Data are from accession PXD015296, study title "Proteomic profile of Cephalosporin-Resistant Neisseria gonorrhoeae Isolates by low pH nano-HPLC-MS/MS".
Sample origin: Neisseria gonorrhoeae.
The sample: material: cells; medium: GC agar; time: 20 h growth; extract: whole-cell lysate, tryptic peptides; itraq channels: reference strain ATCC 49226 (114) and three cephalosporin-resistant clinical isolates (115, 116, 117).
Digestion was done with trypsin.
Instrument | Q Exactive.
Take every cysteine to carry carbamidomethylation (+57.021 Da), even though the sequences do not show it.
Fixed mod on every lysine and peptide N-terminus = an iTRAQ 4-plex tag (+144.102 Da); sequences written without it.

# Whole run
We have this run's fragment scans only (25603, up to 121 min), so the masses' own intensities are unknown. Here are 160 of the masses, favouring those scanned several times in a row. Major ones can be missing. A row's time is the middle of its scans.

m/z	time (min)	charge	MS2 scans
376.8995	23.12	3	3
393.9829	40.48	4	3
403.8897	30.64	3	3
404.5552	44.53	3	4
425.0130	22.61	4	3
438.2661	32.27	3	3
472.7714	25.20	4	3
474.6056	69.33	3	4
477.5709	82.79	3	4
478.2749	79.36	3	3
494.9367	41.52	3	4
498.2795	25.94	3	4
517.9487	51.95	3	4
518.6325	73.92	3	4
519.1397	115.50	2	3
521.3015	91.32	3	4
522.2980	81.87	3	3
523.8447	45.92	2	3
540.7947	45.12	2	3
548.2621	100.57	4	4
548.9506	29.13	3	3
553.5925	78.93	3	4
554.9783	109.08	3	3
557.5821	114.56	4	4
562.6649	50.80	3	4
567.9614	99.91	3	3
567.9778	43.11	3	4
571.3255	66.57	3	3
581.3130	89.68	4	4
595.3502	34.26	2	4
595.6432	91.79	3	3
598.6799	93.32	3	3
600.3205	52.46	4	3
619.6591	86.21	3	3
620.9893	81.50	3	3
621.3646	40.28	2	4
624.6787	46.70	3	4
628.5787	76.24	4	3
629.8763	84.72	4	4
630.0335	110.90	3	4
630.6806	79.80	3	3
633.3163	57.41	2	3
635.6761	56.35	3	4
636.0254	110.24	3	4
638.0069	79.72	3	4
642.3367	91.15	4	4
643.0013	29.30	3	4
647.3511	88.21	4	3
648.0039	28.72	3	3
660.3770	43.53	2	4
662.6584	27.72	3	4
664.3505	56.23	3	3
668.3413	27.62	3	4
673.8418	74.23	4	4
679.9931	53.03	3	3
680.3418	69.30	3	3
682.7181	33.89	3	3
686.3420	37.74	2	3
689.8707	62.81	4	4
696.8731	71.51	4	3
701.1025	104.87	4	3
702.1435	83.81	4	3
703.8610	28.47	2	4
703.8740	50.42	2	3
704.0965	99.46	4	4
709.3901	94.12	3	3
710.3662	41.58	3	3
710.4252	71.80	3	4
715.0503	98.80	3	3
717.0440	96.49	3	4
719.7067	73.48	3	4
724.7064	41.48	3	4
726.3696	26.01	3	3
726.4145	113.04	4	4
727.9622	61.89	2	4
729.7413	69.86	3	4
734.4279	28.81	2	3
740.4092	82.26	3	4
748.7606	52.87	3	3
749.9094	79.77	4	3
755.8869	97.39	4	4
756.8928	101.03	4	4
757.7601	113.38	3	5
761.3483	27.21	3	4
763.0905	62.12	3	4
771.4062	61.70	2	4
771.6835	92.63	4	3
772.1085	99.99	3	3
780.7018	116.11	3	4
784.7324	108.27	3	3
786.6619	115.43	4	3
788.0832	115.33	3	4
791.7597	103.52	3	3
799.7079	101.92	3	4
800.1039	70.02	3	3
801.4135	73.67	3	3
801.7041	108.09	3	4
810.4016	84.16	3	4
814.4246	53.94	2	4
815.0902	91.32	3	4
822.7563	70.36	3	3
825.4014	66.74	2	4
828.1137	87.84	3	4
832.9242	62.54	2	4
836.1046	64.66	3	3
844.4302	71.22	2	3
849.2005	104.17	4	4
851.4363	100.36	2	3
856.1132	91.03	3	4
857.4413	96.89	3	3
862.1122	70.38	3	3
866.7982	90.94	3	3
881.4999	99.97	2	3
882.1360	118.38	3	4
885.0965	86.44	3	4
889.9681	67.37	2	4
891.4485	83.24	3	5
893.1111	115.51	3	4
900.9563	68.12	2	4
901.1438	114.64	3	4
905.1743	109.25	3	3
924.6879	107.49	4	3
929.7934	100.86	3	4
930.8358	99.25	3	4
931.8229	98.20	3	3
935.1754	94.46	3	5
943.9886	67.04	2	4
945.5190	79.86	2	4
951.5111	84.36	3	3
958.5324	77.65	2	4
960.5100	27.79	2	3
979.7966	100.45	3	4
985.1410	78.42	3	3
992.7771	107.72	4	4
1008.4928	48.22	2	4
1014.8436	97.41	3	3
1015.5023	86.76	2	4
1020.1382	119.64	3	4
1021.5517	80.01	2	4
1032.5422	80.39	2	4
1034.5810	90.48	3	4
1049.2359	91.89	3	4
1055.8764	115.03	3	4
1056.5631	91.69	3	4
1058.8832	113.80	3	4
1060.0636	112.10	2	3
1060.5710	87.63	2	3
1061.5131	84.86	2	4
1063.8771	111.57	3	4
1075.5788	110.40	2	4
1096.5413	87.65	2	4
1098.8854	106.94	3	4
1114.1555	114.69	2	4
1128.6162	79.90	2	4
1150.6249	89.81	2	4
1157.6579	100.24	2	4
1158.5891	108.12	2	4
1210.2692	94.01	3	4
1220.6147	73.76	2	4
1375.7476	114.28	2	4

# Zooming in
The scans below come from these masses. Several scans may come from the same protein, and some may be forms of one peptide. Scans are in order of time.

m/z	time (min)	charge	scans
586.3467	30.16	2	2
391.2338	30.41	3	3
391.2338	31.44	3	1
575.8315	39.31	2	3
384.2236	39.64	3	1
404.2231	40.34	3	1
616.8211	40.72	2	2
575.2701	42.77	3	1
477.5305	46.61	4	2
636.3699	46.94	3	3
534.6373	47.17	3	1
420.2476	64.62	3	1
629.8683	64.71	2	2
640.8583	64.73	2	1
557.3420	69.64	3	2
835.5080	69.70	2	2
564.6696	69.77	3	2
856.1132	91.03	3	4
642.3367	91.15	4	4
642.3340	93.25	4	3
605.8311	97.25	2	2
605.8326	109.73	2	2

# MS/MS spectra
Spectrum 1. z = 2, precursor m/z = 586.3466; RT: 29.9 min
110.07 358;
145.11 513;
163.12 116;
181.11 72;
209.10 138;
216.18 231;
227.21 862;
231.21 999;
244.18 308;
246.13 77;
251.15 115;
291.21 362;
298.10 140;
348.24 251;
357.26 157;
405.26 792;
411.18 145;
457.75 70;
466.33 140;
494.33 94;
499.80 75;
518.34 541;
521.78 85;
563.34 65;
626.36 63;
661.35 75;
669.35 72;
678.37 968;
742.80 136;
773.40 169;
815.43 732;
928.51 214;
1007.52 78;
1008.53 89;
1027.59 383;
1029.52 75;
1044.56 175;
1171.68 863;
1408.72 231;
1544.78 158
Matched peaks: 110.07 (H immonium) | 145.11 (cleaved tag) | 216.18 (a_1) | 244.18 (b_1) | 251.15 (int. LH) | 291.21 (y_1) | 298.10 (int. HC) | 348.24 (y_2) | 357.26 (b_2) | 405.26 (y_3) | 411.18 (int. LHC) | 466.33 (a_3) | 518.34 (y_4) | 661.35 (y_5-NH3) | 678.37 (y_5) | 815.43 (y_6) | 928.51 (y_7) | 1171.68 (parent)
Proposed peptides: {"VLHCIGGK": "99%"}
Source protein: Bifunctional protein GlmU (glmU, Q50986)

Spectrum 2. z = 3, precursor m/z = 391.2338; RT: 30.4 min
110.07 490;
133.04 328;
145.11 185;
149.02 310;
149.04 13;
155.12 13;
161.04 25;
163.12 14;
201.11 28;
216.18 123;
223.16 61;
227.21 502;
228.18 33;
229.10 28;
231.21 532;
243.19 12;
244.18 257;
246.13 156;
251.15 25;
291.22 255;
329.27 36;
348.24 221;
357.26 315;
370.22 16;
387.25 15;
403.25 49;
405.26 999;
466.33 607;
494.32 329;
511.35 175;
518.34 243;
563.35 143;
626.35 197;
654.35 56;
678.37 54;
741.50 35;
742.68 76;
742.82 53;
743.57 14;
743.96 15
The same neutral mass as scan 1, at another charge. Shared peaks include that scan's b_1, b_2, y_1, y_2, y_3, y_4 and y_5.
Matched peaks: 110.07 (H immonium) | 133.04 (C(cam) immonium) | 145.11 (cleaved tag) | 216.18 (a_1) | 223.16 (int. LH-CO) | 244.18 (b_1) | 251.15 (int. LH) | 291.22 (y_1) | 329.27 (a_2) | 348.24 (y_2) | 357.26 (b_2) | 387.25 (y_3-H2O) | 405.26 (y_3) | 466.33 (a_3) | 494.32 (b_3) | 518.34 (y_4) | 626.35 (a_4) | 654.35 (b_4) | 678.37 (y_5)
Proposed peptides: {"VLHCIGGK": "99%"}
Source protein: Bifunctional protein GlmU (glmU, Q50986)

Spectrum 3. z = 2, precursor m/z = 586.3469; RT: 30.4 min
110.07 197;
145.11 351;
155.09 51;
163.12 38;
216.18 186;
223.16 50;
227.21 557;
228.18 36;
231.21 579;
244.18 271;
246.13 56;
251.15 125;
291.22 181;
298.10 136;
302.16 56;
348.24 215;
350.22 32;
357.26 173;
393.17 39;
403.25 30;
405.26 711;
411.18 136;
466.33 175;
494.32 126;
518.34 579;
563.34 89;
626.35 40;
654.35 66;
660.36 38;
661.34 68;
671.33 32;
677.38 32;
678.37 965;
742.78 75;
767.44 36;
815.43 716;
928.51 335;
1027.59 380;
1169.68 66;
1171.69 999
Same neutral mass as scan 2, in a different charge state and at about the same time. Recurring here: that scan's b_2, b_3, b_4, y_1, y_2, y_3, y_4 and y_5.
Matched peaks: 110.07 (H immonium) | 145.11 (cleaved tag) | 216.18 (a_1) | 223.16 (int. LH-CO) | 244.18 (b_1) | 251.15 (int. LH) | 291.22 (y_1) | 298.10 (int. HC) | 348.24 (y_2) | 357.26 (b_2) | 405.26 (y_3) | 411.18 (int. LHC) | 466.33 (a_3) | 494.32 (b_3) | 518.34 (y_4) | 626.35 (a_4) | 654.35 (b_4) | 661.34 (y_5-NH3) | 678.37 (y_5) | 767.44 (b_5) | 815.43 (y_6) | 928.51 (y_7) | 1171.69 (parent)
Proposed peptides: {"VLHCIGGK": "99%"}
Source protein: Bifunctional protein GlmU (glmU, Q50986)

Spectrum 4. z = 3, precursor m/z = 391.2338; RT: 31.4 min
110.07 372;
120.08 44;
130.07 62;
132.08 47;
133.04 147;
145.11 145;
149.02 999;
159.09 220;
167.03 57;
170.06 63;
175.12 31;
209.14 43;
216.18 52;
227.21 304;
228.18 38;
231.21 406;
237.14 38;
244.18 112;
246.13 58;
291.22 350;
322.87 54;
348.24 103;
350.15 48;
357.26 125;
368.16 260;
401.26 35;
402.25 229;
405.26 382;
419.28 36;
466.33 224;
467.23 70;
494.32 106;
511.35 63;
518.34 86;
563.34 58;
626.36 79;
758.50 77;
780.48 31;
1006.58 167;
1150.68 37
Same precursor as scan 2. Recurring here: that scan's b_1, b_2, b_3, y_1, y_2, y_3 and y_4.
Matched peaks: 110.07 (H immonium) | 133.04 (C(cam) immonium) | 145.11 (cleaved tag) | 216.18 (a_1) | 244.18 (b_1) | 291.22 (y_1) | 348.24 (y_2) | 357.26 (b_2) | 405.26 (y_3) | 466.33 (a_3) | 494.32 (b_3) | 518.34 (y_4)
Proposed peptides: {"VLHCIGGK": "99%"}
Source protein: Bifunctional protein GlmU (glmU, Q50986)

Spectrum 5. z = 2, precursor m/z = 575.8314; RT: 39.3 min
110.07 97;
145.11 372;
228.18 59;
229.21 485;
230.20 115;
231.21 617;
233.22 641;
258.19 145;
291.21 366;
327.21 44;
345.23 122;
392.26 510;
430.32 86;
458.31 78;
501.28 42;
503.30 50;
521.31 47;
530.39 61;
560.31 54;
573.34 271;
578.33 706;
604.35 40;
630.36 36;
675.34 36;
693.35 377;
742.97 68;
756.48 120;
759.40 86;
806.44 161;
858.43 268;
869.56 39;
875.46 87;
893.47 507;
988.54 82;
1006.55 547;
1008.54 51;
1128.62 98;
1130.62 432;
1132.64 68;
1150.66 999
Matched peaks: 145.11 (cleaved tag) | 230.20 (a_1) | 258.19 (b_1) | 291.21 (y_1) | 327.21 (b_2-H2O) | 345.23 (b_2) | 392.26 (y_2) | 430.32 (a_3) | 458.31 (b_3) | 503.30 (y_3-H2O) | 521.31 (y_3) | 560.31 (y_4-H2O) | 573.34 (b_4) | 578.33 (y_4) | 630.36 (b_5) | 675.34 (y_5-H2O) | 693.35 (y_5) | 759.40 (b_6) | 806.44 (y_6) | 875.46 (y_7-H2O) | 893.47 (y_7) | 1150.66 (parent)
Proposed peptides: {"LSLN(deam)GETK": "99%"}
Source protein: Large ribosomal subunit protein bL25 (rplY, Q5F9F4)

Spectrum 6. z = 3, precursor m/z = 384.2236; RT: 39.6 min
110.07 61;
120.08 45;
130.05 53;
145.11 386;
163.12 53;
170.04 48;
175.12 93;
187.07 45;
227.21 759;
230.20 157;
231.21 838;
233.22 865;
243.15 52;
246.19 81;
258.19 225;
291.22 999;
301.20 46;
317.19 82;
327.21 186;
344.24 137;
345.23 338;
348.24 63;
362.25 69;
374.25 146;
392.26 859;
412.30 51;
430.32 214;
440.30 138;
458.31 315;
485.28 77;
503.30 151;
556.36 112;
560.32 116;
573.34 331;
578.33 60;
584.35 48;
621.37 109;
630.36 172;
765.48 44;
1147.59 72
Same neutral mass as scan 5, at another charge and at about the same time. Recurring here: scan 5's b_1, b_2, b_3, b_4, b_5, y_1, y_2 and y_4.
Matched peaks: 145.11 (cleaved tag) | 187.07 (int. GE) | 230.20 (a_1) | 258.19 (b_1) | 291.22 (y_1) | 327.21 (b_2-H2O) | 345.23 (b_2) | 374.25 (y_2-H2O) | 392.26 (y_2) | 430.32 (a_3) | 440.30 (b_3-H2O) | 458.31 (b_3) | 503.30 (y_3-H2O) | 560.32 (y_4-H2O) | 573.34 (b_4) | 578.33 (y_4) | 630.36 (b_5)
Proposed peptides: {"LSLN(deam)GETK": "99%"}
Source protein: Large ribosomal subunit protein bL25 (rplY, Q5F9F4)

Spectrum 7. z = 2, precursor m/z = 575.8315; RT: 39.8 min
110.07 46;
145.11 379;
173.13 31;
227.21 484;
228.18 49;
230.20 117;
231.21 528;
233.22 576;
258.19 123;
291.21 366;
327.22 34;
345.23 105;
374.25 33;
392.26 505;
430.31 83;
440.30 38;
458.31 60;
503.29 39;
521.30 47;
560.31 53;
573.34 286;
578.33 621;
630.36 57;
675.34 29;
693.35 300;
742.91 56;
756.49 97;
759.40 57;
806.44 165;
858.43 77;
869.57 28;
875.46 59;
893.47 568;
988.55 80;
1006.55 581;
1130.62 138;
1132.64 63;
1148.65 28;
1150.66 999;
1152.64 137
Same precursor as scan 5. The peaks in common include scan 5's b_6, y_1, y_2, y_3, y_4, y_5, y_6 and y_7.
Matched peaks: 145.11 (cleaved tag) | 230.20 (a_1) | 258.19 (b_1) | 291.21 (y_1) | 327.22 (b_2-H2O) | 345.23 (b_2) | 374.25 (y_2-H2O) | 392.26 (y_2) | 430.31 (a_3) | 440.30 (b_3-H2O) | 458.31 (b_3) | 503.29 (y_3-H2O) | 521.30 (y_3) | 560.31 (y_4-H2O) | 573.34 (b_4) | 578.33 (y_4) | 630.36 (b_5) | 675.34 (y_5-H2O) | 693.35 (y_5) | 759.40 (b_6) | 806.44 (y_6) | 875.46 (y_7-H2O) | 893.47 (y_7) | 1150.66 (parent)
Proposed peptides: {"LSLN(deam)GETK": "99%"}
Source protein: Large ribosomal subunit protein bL25 (rplY, Q5F9F4)

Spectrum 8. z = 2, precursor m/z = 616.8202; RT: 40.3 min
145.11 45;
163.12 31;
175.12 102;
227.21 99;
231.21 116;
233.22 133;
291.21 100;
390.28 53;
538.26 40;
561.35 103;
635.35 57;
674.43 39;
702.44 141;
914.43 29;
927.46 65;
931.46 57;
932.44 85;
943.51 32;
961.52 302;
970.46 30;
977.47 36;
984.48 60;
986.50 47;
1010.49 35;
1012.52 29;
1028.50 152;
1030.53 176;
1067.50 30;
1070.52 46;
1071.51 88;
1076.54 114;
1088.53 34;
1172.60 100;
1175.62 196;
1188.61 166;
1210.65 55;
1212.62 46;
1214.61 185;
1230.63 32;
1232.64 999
Matched peaks: 145.11 (cleaved tag) | 175.12 (y_1) | 970.46 (y_8-NH3) | 1232.64 (parent)
Proposed peptides: {"TYEIQASVR + a sodium ion in place of a proton (+21.982 Da) (site open)": "30%"}
Source protein: Large ribosomal subunit protein bL25 (rplY, Q5F9F4), if the peptide is right

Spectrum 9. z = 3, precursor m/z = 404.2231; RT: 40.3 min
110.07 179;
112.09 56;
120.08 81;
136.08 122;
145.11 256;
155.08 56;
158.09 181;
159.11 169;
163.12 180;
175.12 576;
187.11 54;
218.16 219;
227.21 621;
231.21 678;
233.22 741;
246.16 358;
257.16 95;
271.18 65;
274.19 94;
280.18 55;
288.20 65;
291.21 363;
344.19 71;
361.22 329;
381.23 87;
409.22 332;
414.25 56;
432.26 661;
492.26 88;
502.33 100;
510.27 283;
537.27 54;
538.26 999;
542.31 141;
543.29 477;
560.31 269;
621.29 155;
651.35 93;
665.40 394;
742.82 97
Matched peaks: 112.09 (R-NH3 immonium) | 136.08 (Y immonium) | 145.11 (cleaved tag) | 158.09 (y_1-NH3) | 159.11 (int. SV-CO) | 175.12 (y_1) | 187.11 (int. SV) | 218.16 (a_1) | 246.16 (b_1) | 257.16 (y_2-NH3) | 274.19 (y_2) | 344.19 (y_3-NH3) | 361.22 (y_3) | 381.23 (a_2) | 409.22 (b_2) | 414.25 (y_4-H2O) | 432.26 (y_4) | 510.27 (a_3) | 538.26 (b_3) | 542.31 (y_5-H2O) | 543.29 (y_5-NH3) | 560.31 (y_5) | 651.35 (b_4)
Proposed peptides: {"TYEIQASVR": "99%"}
Source protein: Large ribosomal subunit protein bL25 (rplY, Q5F9F4)

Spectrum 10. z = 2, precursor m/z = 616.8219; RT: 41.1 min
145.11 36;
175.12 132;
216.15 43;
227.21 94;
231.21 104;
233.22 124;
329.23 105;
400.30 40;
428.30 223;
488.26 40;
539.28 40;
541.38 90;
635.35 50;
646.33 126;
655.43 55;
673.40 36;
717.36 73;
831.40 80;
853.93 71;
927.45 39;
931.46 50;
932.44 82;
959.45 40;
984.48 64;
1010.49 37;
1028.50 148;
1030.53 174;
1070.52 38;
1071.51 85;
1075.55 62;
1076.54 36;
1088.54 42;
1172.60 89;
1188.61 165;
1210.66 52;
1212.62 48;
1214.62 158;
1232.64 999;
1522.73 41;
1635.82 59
Matched peaks: 145.11 (cleaved tag) | 175.12 (y_1) | 673.40 (y_6) | 931.46 (a_7) | 959.45 (b_7) | 1232.64 (parent)
Proposed peptides: {"TYEIQASVR with a sodium ion in place of a proton (+21.982 Da) (unlocalised)": "40%"}
Source protein: Large ribosomal subunit protein bL25 (rplY, Q5F9F4), if the peptide is right

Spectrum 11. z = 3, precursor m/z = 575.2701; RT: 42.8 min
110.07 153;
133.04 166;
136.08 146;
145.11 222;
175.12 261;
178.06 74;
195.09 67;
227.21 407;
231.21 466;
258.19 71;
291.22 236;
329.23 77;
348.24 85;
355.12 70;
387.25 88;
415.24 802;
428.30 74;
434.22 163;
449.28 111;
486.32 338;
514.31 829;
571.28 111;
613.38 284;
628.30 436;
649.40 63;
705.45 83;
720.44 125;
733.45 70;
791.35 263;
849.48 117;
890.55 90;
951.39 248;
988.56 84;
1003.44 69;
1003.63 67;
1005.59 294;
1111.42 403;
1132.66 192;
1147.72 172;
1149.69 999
Matched peaks: 110.07 (H immonium) | 133.04 (C(cam) immonium) | 136.08 (Y immonium) | 145.11 (cleaved tag) | 175.12 (y_1) | 195.09 (int. GH) | 355.12 (int. GHC) | 387.25 (a_3) | 415.24 (b_3) | 434.22 (y_3) | 486.32 (a_4) | 514.31 (b_4) | 571.28 (y_4) | 613.38 (b_5) | 628.30 (y_5) | 791.35 (y_6) | 951.39 (y_7) | 1111.42 (y_8)
Proposed peptides: {"VGNVVCCYGHCVR": "99%"}
Source protein: Hydrolase (yciA, A0A1D3IB14)

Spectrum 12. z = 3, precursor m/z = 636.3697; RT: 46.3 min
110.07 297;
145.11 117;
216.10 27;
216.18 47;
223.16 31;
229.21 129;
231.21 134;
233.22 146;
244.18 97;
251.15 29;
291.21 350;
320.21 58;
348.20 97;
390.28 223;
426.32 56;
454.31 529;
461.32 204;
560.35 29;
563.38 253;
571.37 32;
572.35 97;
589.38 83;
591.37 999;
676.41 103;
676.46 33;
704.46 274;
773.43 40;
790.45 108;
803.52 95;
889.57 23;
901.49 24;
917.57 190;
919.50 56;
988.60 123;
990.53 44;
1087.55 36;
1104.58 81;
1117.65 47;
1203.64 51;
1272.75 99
Matched peaks: 110.07 (H immonium) | 145.11 (cleaved tag) | 216.10 (int. SQ) | 216.18 (a_1) | 223.16 (int. LH-CO) | 244.18 (b_1) | 251.15 (int. LH) | 291.21 (y_1) | 348.20 (int. PLH) | 390.28 (y_2) | 426.32 (a_3) | 454.31 (b_3) | 461.32 (y_3) | 560.35 (int. PLHIV) | 563.38 (a_4) | 571.37 (y_4-H2O) | 572.35 (y_4-NH3) | 589.38 (y_4) | 591.37 (b_4) | 676.41 (y_5) | 676.46 (a_5) | 704.46 (b_5) | 773.43 (y_6-NH3) | 790.45 (y_6) | 803.52 (b_6) | 889.57 (a_7) | 901.49 (y_7-H2O) | 917.57 (b_7) | 919.50 (y_7) | 988.60 (b_8) | 990.53 (y_8) | 1087.55 (y_9-NH3) | 1104.58 (y_9) | 1117.65 (b_9) | 1203.64 (y_10)
Proposed peptides: {"VPLHIVNAENSQAVK": "99%"}
Source protein: Large ribosomal subunit protein bL25 (rplY, Q5F9F4)

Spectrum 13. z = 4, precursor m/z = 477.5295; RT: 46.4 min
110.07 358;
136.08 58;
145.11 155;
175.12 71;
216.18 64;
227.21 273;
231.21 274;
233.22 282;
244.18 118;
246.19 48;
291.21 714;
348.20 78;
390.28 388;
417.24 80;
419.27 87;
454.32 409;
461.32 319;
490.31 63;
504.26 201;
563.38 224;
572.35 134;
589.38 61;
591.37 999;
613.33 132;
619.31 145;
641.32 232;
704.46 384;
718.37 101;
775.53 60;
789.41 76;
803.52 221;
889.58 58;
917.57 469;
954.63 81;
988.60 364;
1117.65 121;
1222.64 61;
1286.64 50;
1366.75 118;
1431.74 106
The same neutral mass as scan 12, at another charge and at about the same time. The peaks in common include scan 12's b_6, b_7, b_8, b_9, y_1, y_2, y_3 and y_4.
Matched peaks: 110.07 (H immonium) | 145.11 (cleaved tag) | 216.18 (a_1) | 244.18 (b_1) | 291.21 (y_1) | 348.20 (int. PLH) | 390.28 (y_2) | 454.32 (b_3) | 461.32 (y_3) | 563.38 (a_4) | 572.35 (y_4-NH3) | 589.38 (y_4) | 591.37 (b_4) | 704.46 (b_5) | 775.53 (a_6) | 803.52 (b_6) | 889.58 (a_7) | 917.57 (b_7) | 988.60 (b_8) | 1117.65 (b_9)
Proposed peptides: {"VPLHIVNAENSQAVK": "99%"}
Source protein: Large ribosomal subunit protein bL25 (rplY, Q5F9F4)

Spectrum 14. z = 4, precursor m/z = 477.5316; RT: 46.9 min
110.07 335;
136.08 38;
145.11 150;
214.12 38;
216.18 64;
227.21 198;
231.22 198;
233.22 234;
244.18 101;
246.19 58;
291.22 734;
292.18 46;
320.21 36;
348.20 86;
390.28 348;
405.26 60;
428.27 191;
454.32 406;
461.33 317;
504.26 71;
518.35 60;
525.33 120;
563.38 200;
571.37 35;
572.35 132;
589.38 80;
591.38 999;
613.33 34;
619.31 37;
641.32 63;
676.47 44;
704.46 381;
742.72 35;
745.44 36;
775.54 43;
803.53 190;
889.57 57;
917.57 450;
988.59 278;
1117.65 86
The same precursor as scan 13. The peaks in common include scan 13's b_5, b_6, b_7, b_9, y_1, y_2, y_3 and y_4.
Matched peaks: 110.07 (H immonium) | 145.11 (cleaved tag) | 214.12 (int. VN) | 216.18 (a_1) | 244.18 (b_1) | 291.22 (y_1) | 348.20 (int. PLH) | 390.28 (y_2) | 454.32 (b_3) | 461.33 (y_3) | 563.38 (a_4) | 571.37 (y_4-H2O) | 572.35 (y_4-NH3) | 589.38 (y_4) | 591.38 (b_4) | 676.47 (a_5) | 704.46 (b_5) | 775.54 (a_6) | 803.53 (b_6) | 889.57 (a_7) | 917.57 (b_7) | 1117.65 (b_9)
Proposed peptides: {"VPLHIVNAENSQAVK": "99%"}
Source protein: Large ribosomal subunit protein bL25 (rplY, Q5F9F4)

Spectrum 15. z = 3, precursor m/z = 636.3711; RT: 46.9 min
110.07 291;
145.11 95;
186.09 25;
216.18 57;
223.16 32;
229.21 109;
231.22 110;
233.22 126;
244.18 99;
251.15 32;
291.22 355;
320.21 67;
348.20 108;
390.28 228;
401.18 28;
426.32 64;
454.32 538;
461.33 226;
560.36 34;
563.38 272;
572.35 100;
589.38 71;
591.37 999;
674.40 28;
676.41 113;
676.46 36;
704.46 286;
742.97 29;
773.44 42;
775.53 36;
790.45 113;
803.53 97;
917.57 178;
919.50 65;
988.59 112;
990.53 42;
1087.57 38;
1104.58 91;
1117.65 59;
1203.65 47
Same neutral mass as scan 13, in a different charge state. Recurring here: that scan's b_5, b_6, b_7, b_9, y_1, y_2, y_3 and y_4.
Matched peaks: 110.07 (H immonium) | 145.11 (cleaved tag) | 186.09 (int. NA) | 216.18 (a_1) | 223.16 (int. LH-CO) | 244.18 (b_1) | 251.15 (int. LH) | 291.22 (y_1) | 348.20 (int. PLH) | 390.28 (y_2) | 401.18 (int. NSQA) | 426.32 (a_3) | 454.32 (b_3) | 461.33 (y_3) | 560.36 (int. PLHIV) | 563.38 (a_4) | 572.35 (y_4-NH3) | 589.38 (y_4) | 591.37 (b_4) | 674.40 (int. PLHIVN) | 676.41 (y_5) | 676.46 (a_5) | 704.46 (b_5) | 773.44 (y_6-NH3) | 775.53 (a_6) | 790.45 (y_6) | 803.53 (b_6) | 917.57 (b_7) | 919.50 (y_7) | 990.53 (y_8) | 1104.58 (y_9) | 1117.65 (b_9) | 1203.65 (y_10)
Proposed peptides: {"VPLHIVNAENSQAVK": "99%"}
Source protein: Large ribosomal subunit protein bL25 (rplY, Q5F9F4)

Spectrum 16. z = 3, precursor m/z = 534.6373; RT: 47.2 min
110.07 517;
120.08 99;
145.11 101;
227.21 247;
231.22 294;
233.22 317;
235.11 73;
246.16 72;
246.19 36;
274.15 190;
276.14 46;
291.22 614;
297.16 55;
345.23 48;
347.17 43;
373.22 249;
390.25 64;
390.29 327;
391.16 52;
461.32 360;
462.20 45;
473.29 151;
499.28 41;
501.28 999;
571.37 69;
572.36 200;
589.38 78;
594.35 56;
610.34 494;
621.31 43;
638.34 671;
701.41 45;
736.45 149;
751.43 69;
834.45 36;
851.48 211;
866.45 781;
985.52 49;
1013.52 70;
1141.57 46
Matched peaks: 110.07 (H immonium) | 120.08 (F immonium) | 145.11 (cleaved tag) | 246.16 (a_1) | 274.15 (b_1) | 276.14 (int. FQ) | 291.22 (y_1) | 345.23 (a_2) | 347.17 (int. FQA) | 373.22 (b_2) | 390.29 (y_2) | 391.16 (int. DFQ) | 461.32 (y_3) | 462.20 (int. DFQA) | 473.29 (a_3) | 501.28 (b_3) | 571.37 (y_4-H2O) | 572.36 (y_4-NH3) | 589.38 (y_4) | 610.34 (a_4) | 621.31 (b_4-NH3) | 638.34 (b_4) | 736.45 (y_5) | 751.43 (b_5) | 834.45 (y_6-NH3) | 851.48 (y_6) | 866.45 (b_6) | 985.52 (a_7) | 1013.52 (b_7) | 1141.57 (b_8)
Proposed peptides: {"EVQHIDFQAVK": "90%"}
Source protein: Large ribosomal subunit protein bL25 (rplY, Q5F9F4)

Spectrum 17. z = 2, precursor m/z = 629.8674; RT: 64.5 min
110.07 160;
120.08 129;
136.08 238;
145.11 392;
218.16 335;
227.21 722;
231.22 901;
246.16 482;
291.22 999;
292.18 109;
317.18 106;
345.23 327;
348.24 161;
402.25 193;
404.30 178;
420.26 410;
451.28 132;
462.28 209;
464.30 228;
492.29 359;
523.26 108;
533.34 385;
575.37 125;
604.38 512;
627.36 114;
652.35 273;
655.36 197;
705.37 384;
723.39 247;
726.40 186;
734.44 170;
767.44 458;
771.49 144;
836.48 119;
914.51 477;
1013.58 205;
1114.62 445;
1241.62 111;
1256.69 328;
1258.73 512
Matched peaks: 120.08 (F immonium) | 136.08 (Y immonium) | 145.11 (cleaved tag) | 218.16 (a_1) | 246.16 (b_1) | 291.22 (y_1) | 345.23 (b_2) | 402.25 (y_2-H2O) | 420.26 (y_2) | 464.30 (a_3) | 492.29 (b_3) | 533.34 (y_3) | 604.38 (y_4) | 627.36 (a_4) | 655.36 (b_4) | 726.40 (b_5) | 767.44 (y_5) | 914.51 (y_6) | 1013.58 (y_7) | 1258.73 (parent)
Proposed peptides: {"TVFYALEK": "99%"}
Source protein: Large ribosomal subunit protein bL25 (rplY, Q5F9F4)

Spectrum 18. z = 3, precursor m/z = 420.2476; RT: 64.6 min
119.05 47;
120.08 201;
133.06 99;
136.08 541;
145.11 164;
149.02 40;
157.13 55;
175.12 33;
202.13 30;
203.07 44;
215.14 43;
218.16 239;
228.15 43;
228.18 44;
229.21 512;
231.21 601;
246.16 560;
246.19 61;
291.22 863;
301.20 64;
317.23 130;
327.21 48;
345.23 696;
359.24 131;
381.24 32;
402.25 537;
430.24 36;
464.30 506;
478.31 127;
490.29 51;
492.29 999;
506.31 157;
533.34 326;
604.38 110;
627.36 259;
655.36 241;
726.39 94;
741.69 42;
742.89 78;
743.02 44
The same neutral mass as scan 17, at another charge and at about the same time. Recurring here: that scan's b_1, b_2, b_3, b_4, b_5, y_1, y_3 and y_4.
Matched peaks: 120.08 (F immonium) | 136.08 (Y immonium) | 145.11 (cleaved tag) | 218.16 (a_1) | 246.16 (b_1) | 291.22 (y_1) | 317.23 (a_2) | 327.21 (b_2-H2O) | 345.23 (b_2) | 402.25 (y_2-H2O) | 464.30 (a_3) | 492.29 (b_3) | 533.34 (y_3) | 604.38 (y_4) | 627.36 (a_4) | 655.36 (b_4) | 726.39 (b_5)
Proposed peptides: {"TVFYALEK": "99%"}
Source protein: Large ribosomal subunit protein bL25 (rplY, Q5F9F4)

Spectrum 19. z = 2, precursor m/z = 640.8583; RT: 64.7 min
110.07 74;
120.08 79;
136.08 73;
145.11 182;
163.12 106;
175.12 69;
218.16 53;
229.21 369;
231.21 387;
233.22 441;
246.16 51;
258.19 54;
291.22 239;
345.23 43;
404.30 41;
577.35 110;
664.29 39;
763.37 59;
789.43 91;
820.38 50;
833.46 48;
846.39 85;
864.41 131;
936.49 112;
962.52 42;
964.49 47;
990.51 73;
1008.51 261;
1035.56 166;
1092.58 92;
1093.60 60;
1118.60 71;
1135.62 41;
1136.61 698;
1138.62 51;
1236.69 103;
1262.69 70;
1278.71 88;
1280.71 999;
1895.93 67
Against scan 18, this peptide measures about 21.98 Da heavier. Recurring here: that scan's b_1, b_2 and y_1.
Matched peaks: 120.08 (F immonium) | 136.08 (Y immonium) | 145.11 (cleaved tag) | 218.16 (a_1) | 246.16 (b_1) | 291.22 (y_1) | 345.23 (b_2) | 789.43 (y_5) | 936.49 (y_6) | 990.51 (b_7) | 1035.56 (y_7) | 1280.71 (parent)
Proposed peptides: {"TVFYALEK with a sodium ion in place of a proton (+21.982 Da) (unlocalised)": "90%"}
Source protein: Large ribosomal subunit protein bL25 (rplY, Q5F9F4)

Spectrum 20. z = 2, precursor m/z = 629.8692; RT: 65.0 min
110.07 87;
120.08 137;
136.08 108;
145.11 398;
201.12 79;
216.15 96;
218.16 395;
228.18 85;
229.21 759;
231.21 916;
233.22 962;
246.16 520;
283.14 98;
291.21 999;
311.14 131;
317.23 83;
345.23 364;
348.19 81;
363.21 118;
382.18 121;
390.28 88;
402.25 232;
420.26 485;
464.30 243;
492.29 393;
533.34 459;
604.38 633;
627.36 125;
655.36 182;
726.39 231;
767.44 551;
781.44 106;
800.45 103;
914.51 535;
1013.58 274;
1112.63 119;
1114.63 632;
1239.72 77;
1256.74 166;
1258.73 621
The same neutral mass as scan 18, in a different charge state and at about the same time. Shared peaks include scan 18's b_1, b_2, b_3, b_4, b_5, y_1, y_3 and y_4.
Matched peaks: 120.08 (F immonium) | 136.08 (Y immonium) | 145.11 (cleaved tag) | 218.16 (a_1) | 246.16 (b_1) | 283.14 (int. FY-CO) | 291.21 (y_1) | 311.14 (int. FY) | 317.23 (a_2) | 345.23 (b_2) | 348.19 (int. YAL) | 382.18 (int. FYA) | 402.25 (y_2-H2O) | 420.26 (y_2) | 464.30 (a_3) | 492.29 (b_3) | 533.34 (y_3) | 604.38 (y_4) | 627.36 (a_4) | 655.36 (b_4) | 726.39 (b_5) | 767.44 (y_5) | 914.51 (y_6) | 1013.58 (y_7) | 1258.73 (parent)
Proposed peptides: {"TVFYALEK": "99%"}
Source protein: Large ribosomal subunit protein bL25 (rplY, Q5F9F4)

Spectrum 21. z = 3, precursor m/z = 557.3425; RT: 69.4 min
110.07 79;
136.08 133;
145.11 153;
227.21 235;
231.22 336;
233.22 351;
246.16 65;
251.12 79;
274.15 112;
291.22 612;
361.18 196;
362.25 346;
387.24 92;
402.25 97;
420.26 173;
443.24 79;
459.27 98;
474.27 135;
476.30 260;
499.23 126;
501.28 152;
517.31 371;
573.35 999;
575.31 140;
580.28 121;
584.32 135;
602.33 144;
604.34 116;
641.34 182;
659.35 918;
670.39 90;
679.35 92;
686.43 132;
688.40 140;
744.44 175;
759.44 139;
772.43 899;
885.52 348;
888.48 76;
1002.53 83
Matched peaks: 145.11 (cleaved tag) | 246.16 (a_1) | 274.15 (b_1) | 291.22 (y_1) | 362.25 (y_2) | 387.24 (b_2) | 459.27 (y_3-NH3) | 476.30 (y_3) | 501.28 (b_3) | 573.35 (y_4) | 584.32 (b_4-H2O) | 602.33 (b_4) | 641.34 (b_5-H2O) | 659.35 (b_5) | 686.43 (y_5) | 744.44 (a_6) | 772.43 (b_6) | 885.52 (b_7)
Proposed peptides: {"EINTGILVLPNAK": "99%"}
Source protein: Bifunctional protein GlmU (glmU, Q50986)

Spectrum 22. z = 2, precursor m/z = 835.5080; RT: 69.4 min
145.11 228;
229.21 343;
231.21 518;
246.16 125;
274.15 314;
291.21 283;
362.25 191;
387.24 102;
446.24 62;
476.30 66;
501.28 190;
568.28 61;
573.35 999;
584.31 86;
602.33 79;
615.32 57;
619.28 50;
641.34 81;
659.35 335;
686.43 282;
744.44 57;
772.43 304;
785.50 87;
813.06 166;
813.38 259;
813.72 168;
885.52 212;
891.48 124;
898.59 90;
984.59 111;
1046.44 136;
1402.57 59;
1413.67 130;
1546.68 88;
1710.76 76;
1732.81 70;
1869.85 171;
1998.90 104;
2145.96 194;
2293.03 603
Same neutral mass as scan 21, at another charge and at about the same time. The peaks in common include that scan's b_5, b_6, b_7, y_1, y_2, y_3, y_4 and y_5.
Matched peaks: 145.11 (cleaved tag) | 246.16 (a_1) | 274.15 (b_1) | 291.21 (y_1) | 362.25 (y_2) | 387.24 (b_2) | 476.30 (y_3) | 501.28 (b_3) | 573.35 (y_4) | 584.31 (b_4-H2O) | 602.33 (b_4) | 641.34 (b_5-H2O) | 659.35 (b_5) | 686.43 (y_5) | 772.43 (b_6) | 785.50 (y_6) | 885.52 (b_7) | 898.59 (y_7) | 984.59 (b_8)
Proposed peptides: {"EINTGILVLPNAK": "99%"}
Source protein: Bifunctional protein GlmU (glmU, Q50986)

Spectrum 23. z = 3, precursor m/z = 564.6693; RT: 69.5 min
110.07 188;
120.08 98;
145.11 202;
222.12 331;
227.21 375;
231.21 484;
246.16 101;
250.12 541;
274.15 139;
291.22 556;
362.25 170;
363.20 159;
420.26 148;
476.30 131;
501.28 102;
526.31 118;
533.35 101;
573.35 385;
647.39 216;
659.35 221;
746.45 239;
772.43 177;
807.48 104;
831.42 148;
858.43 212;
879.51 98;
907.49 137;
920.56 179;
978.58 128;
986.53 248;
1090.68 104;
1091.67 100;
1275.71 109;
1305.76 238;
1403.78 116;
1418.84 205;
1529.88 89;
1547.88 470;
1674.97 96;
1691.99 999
Matched peaks: nothing assigned
Proposed peptides: none found

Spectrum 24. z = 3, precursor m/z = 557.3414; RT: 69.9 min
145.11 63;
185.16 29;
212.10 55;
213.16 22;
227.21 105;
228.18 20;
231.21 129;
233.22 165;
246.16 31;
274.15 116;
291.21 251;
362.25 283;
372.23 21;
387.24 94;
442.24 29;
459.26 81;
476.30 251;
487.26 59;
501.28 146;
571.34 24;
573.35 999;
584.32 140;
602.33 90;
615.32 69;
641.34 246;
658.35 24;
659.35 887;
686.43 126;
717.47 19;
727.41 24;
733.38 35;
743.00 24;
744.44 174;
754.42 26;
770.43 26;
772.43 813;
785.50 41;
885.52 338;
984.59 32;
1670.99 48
Same neutral mass as scan 22, in a different charge state and at about the same time. Shared peaks include scan 22's b_7, b_8, y_1, y_2, y_3, y_4, y_5 and y_6.
Matched peaks: 145.11 (cleaved tag) | 185.16 (int. LV-CO) | 212.10 (int. PN) | 213.16 (int. LV) | 246.16 (a_1) | 274.15 (b_1) | 291.21 (y_1) | 362.25 (y_2) | 387.24 (b_2) | 476.30 (y_3) | 501.28 (b_3) | 573.35 (y_4) | 584.32 (b_4-H2O) | 602.33 (b_4) | 641.34 (b_5-H2O) | 659.35 (b_5) | 686.43 (y_5) | 744.44 (a_6) | 754.42 (b_6-H2O) | 772.43 (b_6) | 785.50 (y_6) | 885.52 (b_7) | 984.59 (b_8)
Proposed peptides: {"EINTGILVLPNAK": "99%"}
Source protein: Bifunctional protein GlmU (glmU, Q50986)

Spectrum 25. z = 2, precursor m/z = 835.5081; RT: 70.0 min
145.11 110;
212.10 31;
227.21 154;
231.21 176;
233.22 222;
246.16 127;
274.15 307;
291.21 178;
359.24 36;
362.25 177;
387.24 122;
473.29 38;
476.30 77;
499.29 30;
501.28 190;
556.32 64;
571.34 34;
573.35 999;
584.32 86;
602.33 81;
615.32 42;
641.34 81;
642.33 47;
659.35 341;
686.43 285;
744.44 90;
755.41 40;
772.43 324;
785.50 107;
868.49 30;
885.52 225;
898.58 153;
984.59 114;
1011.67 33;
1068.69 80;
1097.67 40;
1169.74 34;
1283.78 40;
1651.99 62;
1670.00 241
Same precursor as scan 22. Shared peaks include that scan's b_8, y_1, y_2, y_3, y_4, y_5, y_6 and y_7.
Matched peaks: 145.11 (cleaved tag) | 212.10 (int. PN) | 246.16 (a_1) | 274.15 (b_1) | 291.21 (y_1) | 359.24 (a_2) | 362.25 (y_2) | 387.24 (b_2) | 473.29 (a_3) | 476.30 (y_3) | 501.28 (b_3) | 556.32 (y_4-NH3) | 573.35 (y_4) | 584.32 (b_4-H2O) | 602.33 (b_4) | 641.34 (b_5-H2O) | 642.33 (b_5-NH3) | 659.35 (b_5) | 686.43 (y_5) | 744.44 (a_6) | 755.41 (b_6-NH3) | 772.43 (b_6) | 785.50 (y_6) | 868.49 (b_7-NH3) | 885.52 (b_7) | 898.58 (y_7) | 984.59 (b_8) | 1011.67 (y_8) | 1068.69 (y_9) | 1097.67 (b_9) | 1169.74 (y_10) | 1283.78 (y_11) | 1670.00 (parent)
Proposed peptides: {"EINTGILVLPNAK": "99%"}
Source protein: Bifunctional protein GlmU (glmU, Q50986)

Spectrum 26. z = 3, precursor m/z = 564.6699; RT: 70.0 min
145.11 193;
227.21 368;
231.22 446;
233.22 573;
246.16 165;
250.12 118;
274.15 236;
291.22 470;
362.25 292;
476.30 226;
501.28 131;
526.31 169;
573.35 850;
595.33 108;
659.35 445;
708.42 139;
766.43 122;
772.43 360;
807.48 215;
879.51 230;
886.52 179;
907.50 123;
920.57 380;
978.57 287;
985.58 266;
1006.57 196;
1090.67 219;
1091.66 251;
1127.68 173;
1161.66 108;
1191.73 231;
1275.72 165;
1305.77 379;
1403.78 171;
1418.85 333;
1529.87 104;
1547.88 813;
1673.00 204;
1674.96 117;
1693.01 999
Matched peaks: nothing assigned
Proposed peptides: unidentified

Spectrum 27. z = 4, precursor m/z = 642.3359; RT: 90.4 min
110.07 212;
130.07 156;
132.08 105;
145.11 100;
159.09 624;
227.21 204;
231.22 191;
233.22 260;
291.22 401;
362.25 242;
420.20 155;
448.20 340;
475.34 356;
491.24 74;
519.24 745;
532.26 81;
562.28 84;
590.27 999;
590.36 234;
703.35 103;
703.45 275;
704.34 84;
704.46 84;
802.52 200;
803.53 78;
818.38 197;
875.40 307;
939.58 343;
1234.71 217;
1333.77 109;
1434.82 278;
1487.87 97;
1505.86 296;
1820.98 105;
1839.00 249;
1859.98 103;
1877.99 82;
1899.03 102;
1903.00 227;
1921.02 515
Matched peaks: 110.07 (H immonium) | 145.11 (cleaved tag) | 159.09 (W immonium) | 291.22 (y_1) | 362.25 (y_2) | 420.20 (a_3) | 448.20 (b_3) | 475.34 (y_3) | 491.24 (a_4) | 519.24 (b_4) | 562.28 (a_5) | 590.27 (b_5) | 590.36 (y_4) | 703.35 (b_6) | 703.45 (y_5) | 802.52 (y_6) | 818.38 (b_7) | 875.40 (b_8) | 939.58 (y_7) | 1234.71 (y_10) | 1333.77 (y_11) | 1434.82 (y_12) | 1505.86 (y_13)
Proposed peptides: {"DGMAAIDGWATVTGHHVIDLAK": "99%"}
Source protein: 1-(5-phosphoribosyl)-5-[(5-phosphoribosylamino)methylideneamino] imidazole-4-carboxamide isomerase (hisA, Q5FA22)

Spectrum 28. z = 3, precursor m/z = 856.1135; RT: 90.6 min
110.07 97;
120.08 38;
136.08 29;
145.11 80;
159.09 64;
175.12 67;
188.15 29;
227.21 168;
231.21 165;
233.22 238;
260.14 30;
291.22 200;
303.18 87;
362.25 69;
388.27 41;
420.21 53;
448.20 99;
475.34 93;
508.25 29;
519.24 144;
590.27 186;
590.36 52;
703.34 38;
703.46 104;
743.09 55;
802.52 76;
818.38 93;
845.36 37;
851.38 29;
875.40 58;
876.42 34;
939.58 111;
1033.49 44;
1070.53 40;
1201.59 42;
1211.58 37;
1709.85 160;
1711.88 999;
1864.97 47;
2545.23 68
Same neutral mass as scan 27, at another charge and at about the same time. The peaks in common include that scan's b_8, y_1, y_2, y_3, y_4, y_5, y_6 and y_7.
Matched peaks: 110.07 (H immonium) | 145.11 (cleaved tag) | 159.09 (W immonium) | 260.14 (b_1) | 291.22 (y_1) | 362.25 (y_2) | 420.21 (a_3) | 448.20 (b_3) | 475.34 (y_3) | 519.24 (b_4) | 590.27 (b_5) | 590.36 (y_4) | 703.46 (y_5) | 802.52 (y_6) | 818.38 (b_7) | 875.40 (b_8) | 939.58 (y_7)
Proposed peptides: {"DGMAAIDGWATVTGHHVIDLAK": "99%"}
Source protein: 1-(5-phosphoribosyl)-5-[(5-phosphoribosylamino)methylideneamino] imidazole-4-carboxamide isomerase (hisA, Q5FA22)

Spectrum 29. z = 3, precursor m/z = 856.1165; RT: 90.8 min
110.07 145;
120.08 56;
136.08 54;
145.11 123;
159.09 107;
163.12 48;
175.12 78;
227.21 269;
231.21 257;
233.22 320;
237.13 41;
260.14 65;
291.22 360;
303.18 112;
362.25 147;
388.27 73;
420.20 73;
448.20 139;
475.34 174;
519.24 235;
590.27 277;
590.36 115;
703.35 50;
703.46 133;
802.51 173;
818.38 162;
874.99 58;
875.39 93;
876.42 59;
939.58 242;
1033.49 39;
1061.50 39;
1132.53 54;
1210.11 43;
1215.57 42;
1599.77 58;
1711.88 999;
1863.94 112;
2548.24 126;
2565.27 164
Same precursor as scan 28 and at about the same time. Recurring here: that scan's b_7, y_1, y_2, y_3, y_4, y_5, y_6 and y_7.
Matched peaks: 110.07 (H immonium) | 145.11 (cleaved tag) | 159.09 (W immonium) | 237.13 (int. HV) | 260.14 (b_1) | 291.22 (y_1) | 362.25 (y_2) | 420.20 (a_3) | 448.20 (b_3) | 475.34 (y_3) | 519.24 (b_4) | 590.27 (b_5) | 590.36 (y_4) | 703.35 (b_6) | 703.46 (y_5) | 802.51 (y_6) | 818.38 (b_7) | 874.99 (y_15^2) | 939.58 (y_7) | 1132.53 (b_10) | 1215.57 (b_11-H2O)
Proposed peptides: {"DGMAAIDGWATVTGHHVIDLAK": "99%"}
Source protein: 1-(5-phosphoribosyl)-5-[(5-phosphoribosylamino)methylideneamino] imidazole-4-carboxamide isomerase (hisA, Q5FA22)

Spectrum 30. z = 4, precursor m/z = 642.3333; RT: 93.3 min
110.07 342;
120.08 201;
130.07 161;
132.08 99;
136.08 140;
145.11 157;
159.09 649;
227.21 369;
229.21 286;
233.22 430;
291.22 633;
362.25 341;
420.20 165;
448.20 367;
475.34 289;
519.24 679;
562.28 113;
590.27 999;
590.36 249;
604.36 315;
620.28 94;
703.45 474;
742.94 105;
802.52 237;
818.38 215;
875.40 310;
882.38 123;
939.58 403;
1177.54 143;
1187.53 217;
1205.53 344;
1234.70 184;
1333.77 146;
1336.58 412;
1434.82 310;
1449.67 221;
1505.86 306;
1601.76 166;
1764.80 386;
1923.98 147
Same precursor as scan 27, but 3 min later. Recurring here: that scan's y_4, y_5, y_6, y_7, y_10, y_11, y_12 and y_13.
Matched peaks: 110.07 (H immonium) | 145.11 (cleaved tag) | 159.09 (W immonium) | 291.22 (y_1) | 362.25 (y_2) | 420.20 (a_3) | 448.20 (b_3) | 475.34 (y_3) | 519.24 (b_4) | 562.28 (a_5) | 590.27 (b_5) | 590.36 (y_4) | 703.45 (y_5) | 802.52 (y_6) | 818.38 (b_7) | 875.40 (b_8) | 939.58 (y_7) | 1234.70 (y_10) | 1333.77 (y_11) | 1434.82 (y_12) | 1505.86 (y_13)
Proposed peptides: {"DGMAAIDGWATVTGHHVIDLAK": "90%"}
Source protein: 1-(5-phosphoribosyl)-5-[(5-phosphoribosylamino)methylideneamino] imidazole-4-carboxamide isomerase (hisA, Q5FA22)

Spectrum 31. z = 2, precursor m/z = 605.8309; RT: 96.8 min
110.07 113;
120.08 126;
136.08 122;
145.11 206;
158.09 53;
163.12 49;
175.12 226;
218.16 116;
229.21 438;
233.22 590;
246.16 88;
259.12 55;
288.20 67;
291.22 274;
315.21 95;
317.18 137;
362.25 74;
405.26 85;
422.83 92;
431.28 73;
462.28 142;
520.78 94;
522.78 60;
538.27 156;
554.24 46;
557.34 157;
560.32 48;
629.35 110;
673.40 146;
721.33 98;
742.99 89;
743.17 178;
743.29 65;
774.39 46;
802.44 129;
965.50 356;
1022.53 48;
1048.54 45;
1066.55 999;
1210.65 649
The same neutral mass as scan 9, at another charge, but 56 min later. The peaks in common include scan 9's b_1, b_3, y_1 and y_5.
Matched peaks: 136.08 (Y immonium) | 145.11 (cleaved tag) | 158.09 (y_1-NH3) | 175.12 (y_1) | 218.16 (a_1) | 246.16 (b_1) | 538.27 (b_3) | 560.32 (y_5) | 673.40 (y_6) | 802.44 (y_7) | 965.50 (y_8) | 1210.65 (parent)
Proposed peptides: {"TYEIQASVR": "99%"}
Source protein: Large ribosomal subunit protein bL25 (rplY, Q5F9F4)

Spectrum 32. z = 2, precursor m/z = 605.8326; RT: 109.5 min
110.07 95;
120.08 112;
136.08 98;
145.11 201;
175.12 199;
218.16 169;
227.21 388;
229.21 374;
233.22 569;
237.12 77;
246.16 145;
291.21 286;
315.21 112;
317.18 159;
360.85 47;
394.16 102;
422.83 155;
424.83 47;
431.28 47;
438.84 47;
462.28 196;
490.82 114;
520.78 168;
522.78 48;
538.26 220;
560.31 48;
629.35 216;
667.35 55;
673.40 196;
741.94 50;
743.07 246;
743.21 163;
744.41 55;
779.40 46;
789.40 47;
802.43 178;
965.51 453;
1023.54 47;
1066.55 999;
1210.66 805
The same neutral mass as scan 9, in a different charge state, but 69 min later. Recurring here: scan 9's b_1, b_3, y_1 and y_5.
Matched peaks: 136.08 (Y immonium) | 145.11 (cleaved tag) | 175.12 (y_1) | 218.16 (a_1) | 246.16 (b_1) | 538.26 (b_3) | 560.31 (y_5) | 673.40 (y_6) | 779.40 (b_5) | 802.43 (y_7) | 965.51 (y_8) | 1210.66 (parent)
Proposed peptides: {"TYEIQASVR": "99%"}
Source protein: Large ribosomal subunit protein bL25 (rplY, Q5F9F4)

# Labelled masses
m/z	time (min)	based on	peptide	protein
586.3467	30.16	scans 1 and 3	VLHCIGGK	glmU
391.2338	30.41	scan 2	VLHCIGGK	glmU
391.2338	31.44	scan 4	VLHCIGGK	glmU
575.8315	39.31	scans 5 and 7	LSLN(deam)GETK	rplY
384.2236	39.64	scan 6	LSLN(deam)GETK	rplY
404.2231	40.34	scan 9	TYEIQASVR	rplY
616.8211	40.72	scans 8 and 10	TYEIQASVR plus a sodium ion in place of a proton (+21.982 Da), site not determined (only a guess)	rplY, if the peptide is right
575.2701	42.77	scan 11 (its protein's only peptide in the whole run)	VGNVVCCYGHCVR	yciA (rests on one peptide)
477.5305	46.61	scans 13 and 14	VPLHIVNAENSQAVK	rplY
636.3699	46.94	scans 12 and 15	VPLHIVNAENSQAVK	rplY
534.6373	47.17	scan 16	EVQHIDFQAVK	rplY
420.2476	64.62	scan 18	TVFYALEK	rplY
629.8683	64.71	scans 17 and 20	TVFYALEK	rplY
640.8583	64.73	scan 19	TVFYALEK with a sodium ion in place of a proton (+21.982 Da); the site is not settled	rplY
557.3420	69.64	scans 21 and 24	EINTGILVLPNAK	glmU
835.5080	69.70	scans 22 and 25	EINTGILVLPNAK	glmU
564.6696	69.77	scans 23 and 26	no label	-
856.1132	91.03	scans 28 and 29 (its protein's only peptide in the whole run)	DGMAAIDGWATVTGHHVIDLAK	hisA (rests on one peptide)
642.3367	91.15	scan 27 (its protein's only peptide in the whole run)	DGMAAIDGWATVTGHHVIDLAK	hisA (rests on one peptide)
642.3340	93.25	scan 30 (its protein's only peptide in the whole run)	DGMAAIDGWATVTGHHVIDLAK	hisA (rests on one peptide)
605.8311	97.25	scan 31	TYEIQASVR	rplY
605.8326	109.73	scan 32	TYEIQASVR	rplY

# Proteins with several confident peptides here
- Scans 1, 2, 3, 4, 21, 22, 24 and 25: 2 peptides of Bifunctional protein GlmU (glmU, Q50986). These scans cover residues 26-33 and 166-178 of its 456 residues.
- Scans 5, 6, 7, 9, 12, 13, 14, 15, 16, 17, 18, 19, 20, 31 and 32: 5 peptides of Large ribosomal subunit protein bL25 (rplY, Q5F9F4). These scans cover residues 2-10, 47-54, 64-71, 86-96 and 105-119 of its 190 residues. Scans 8 and 10 may belong here too.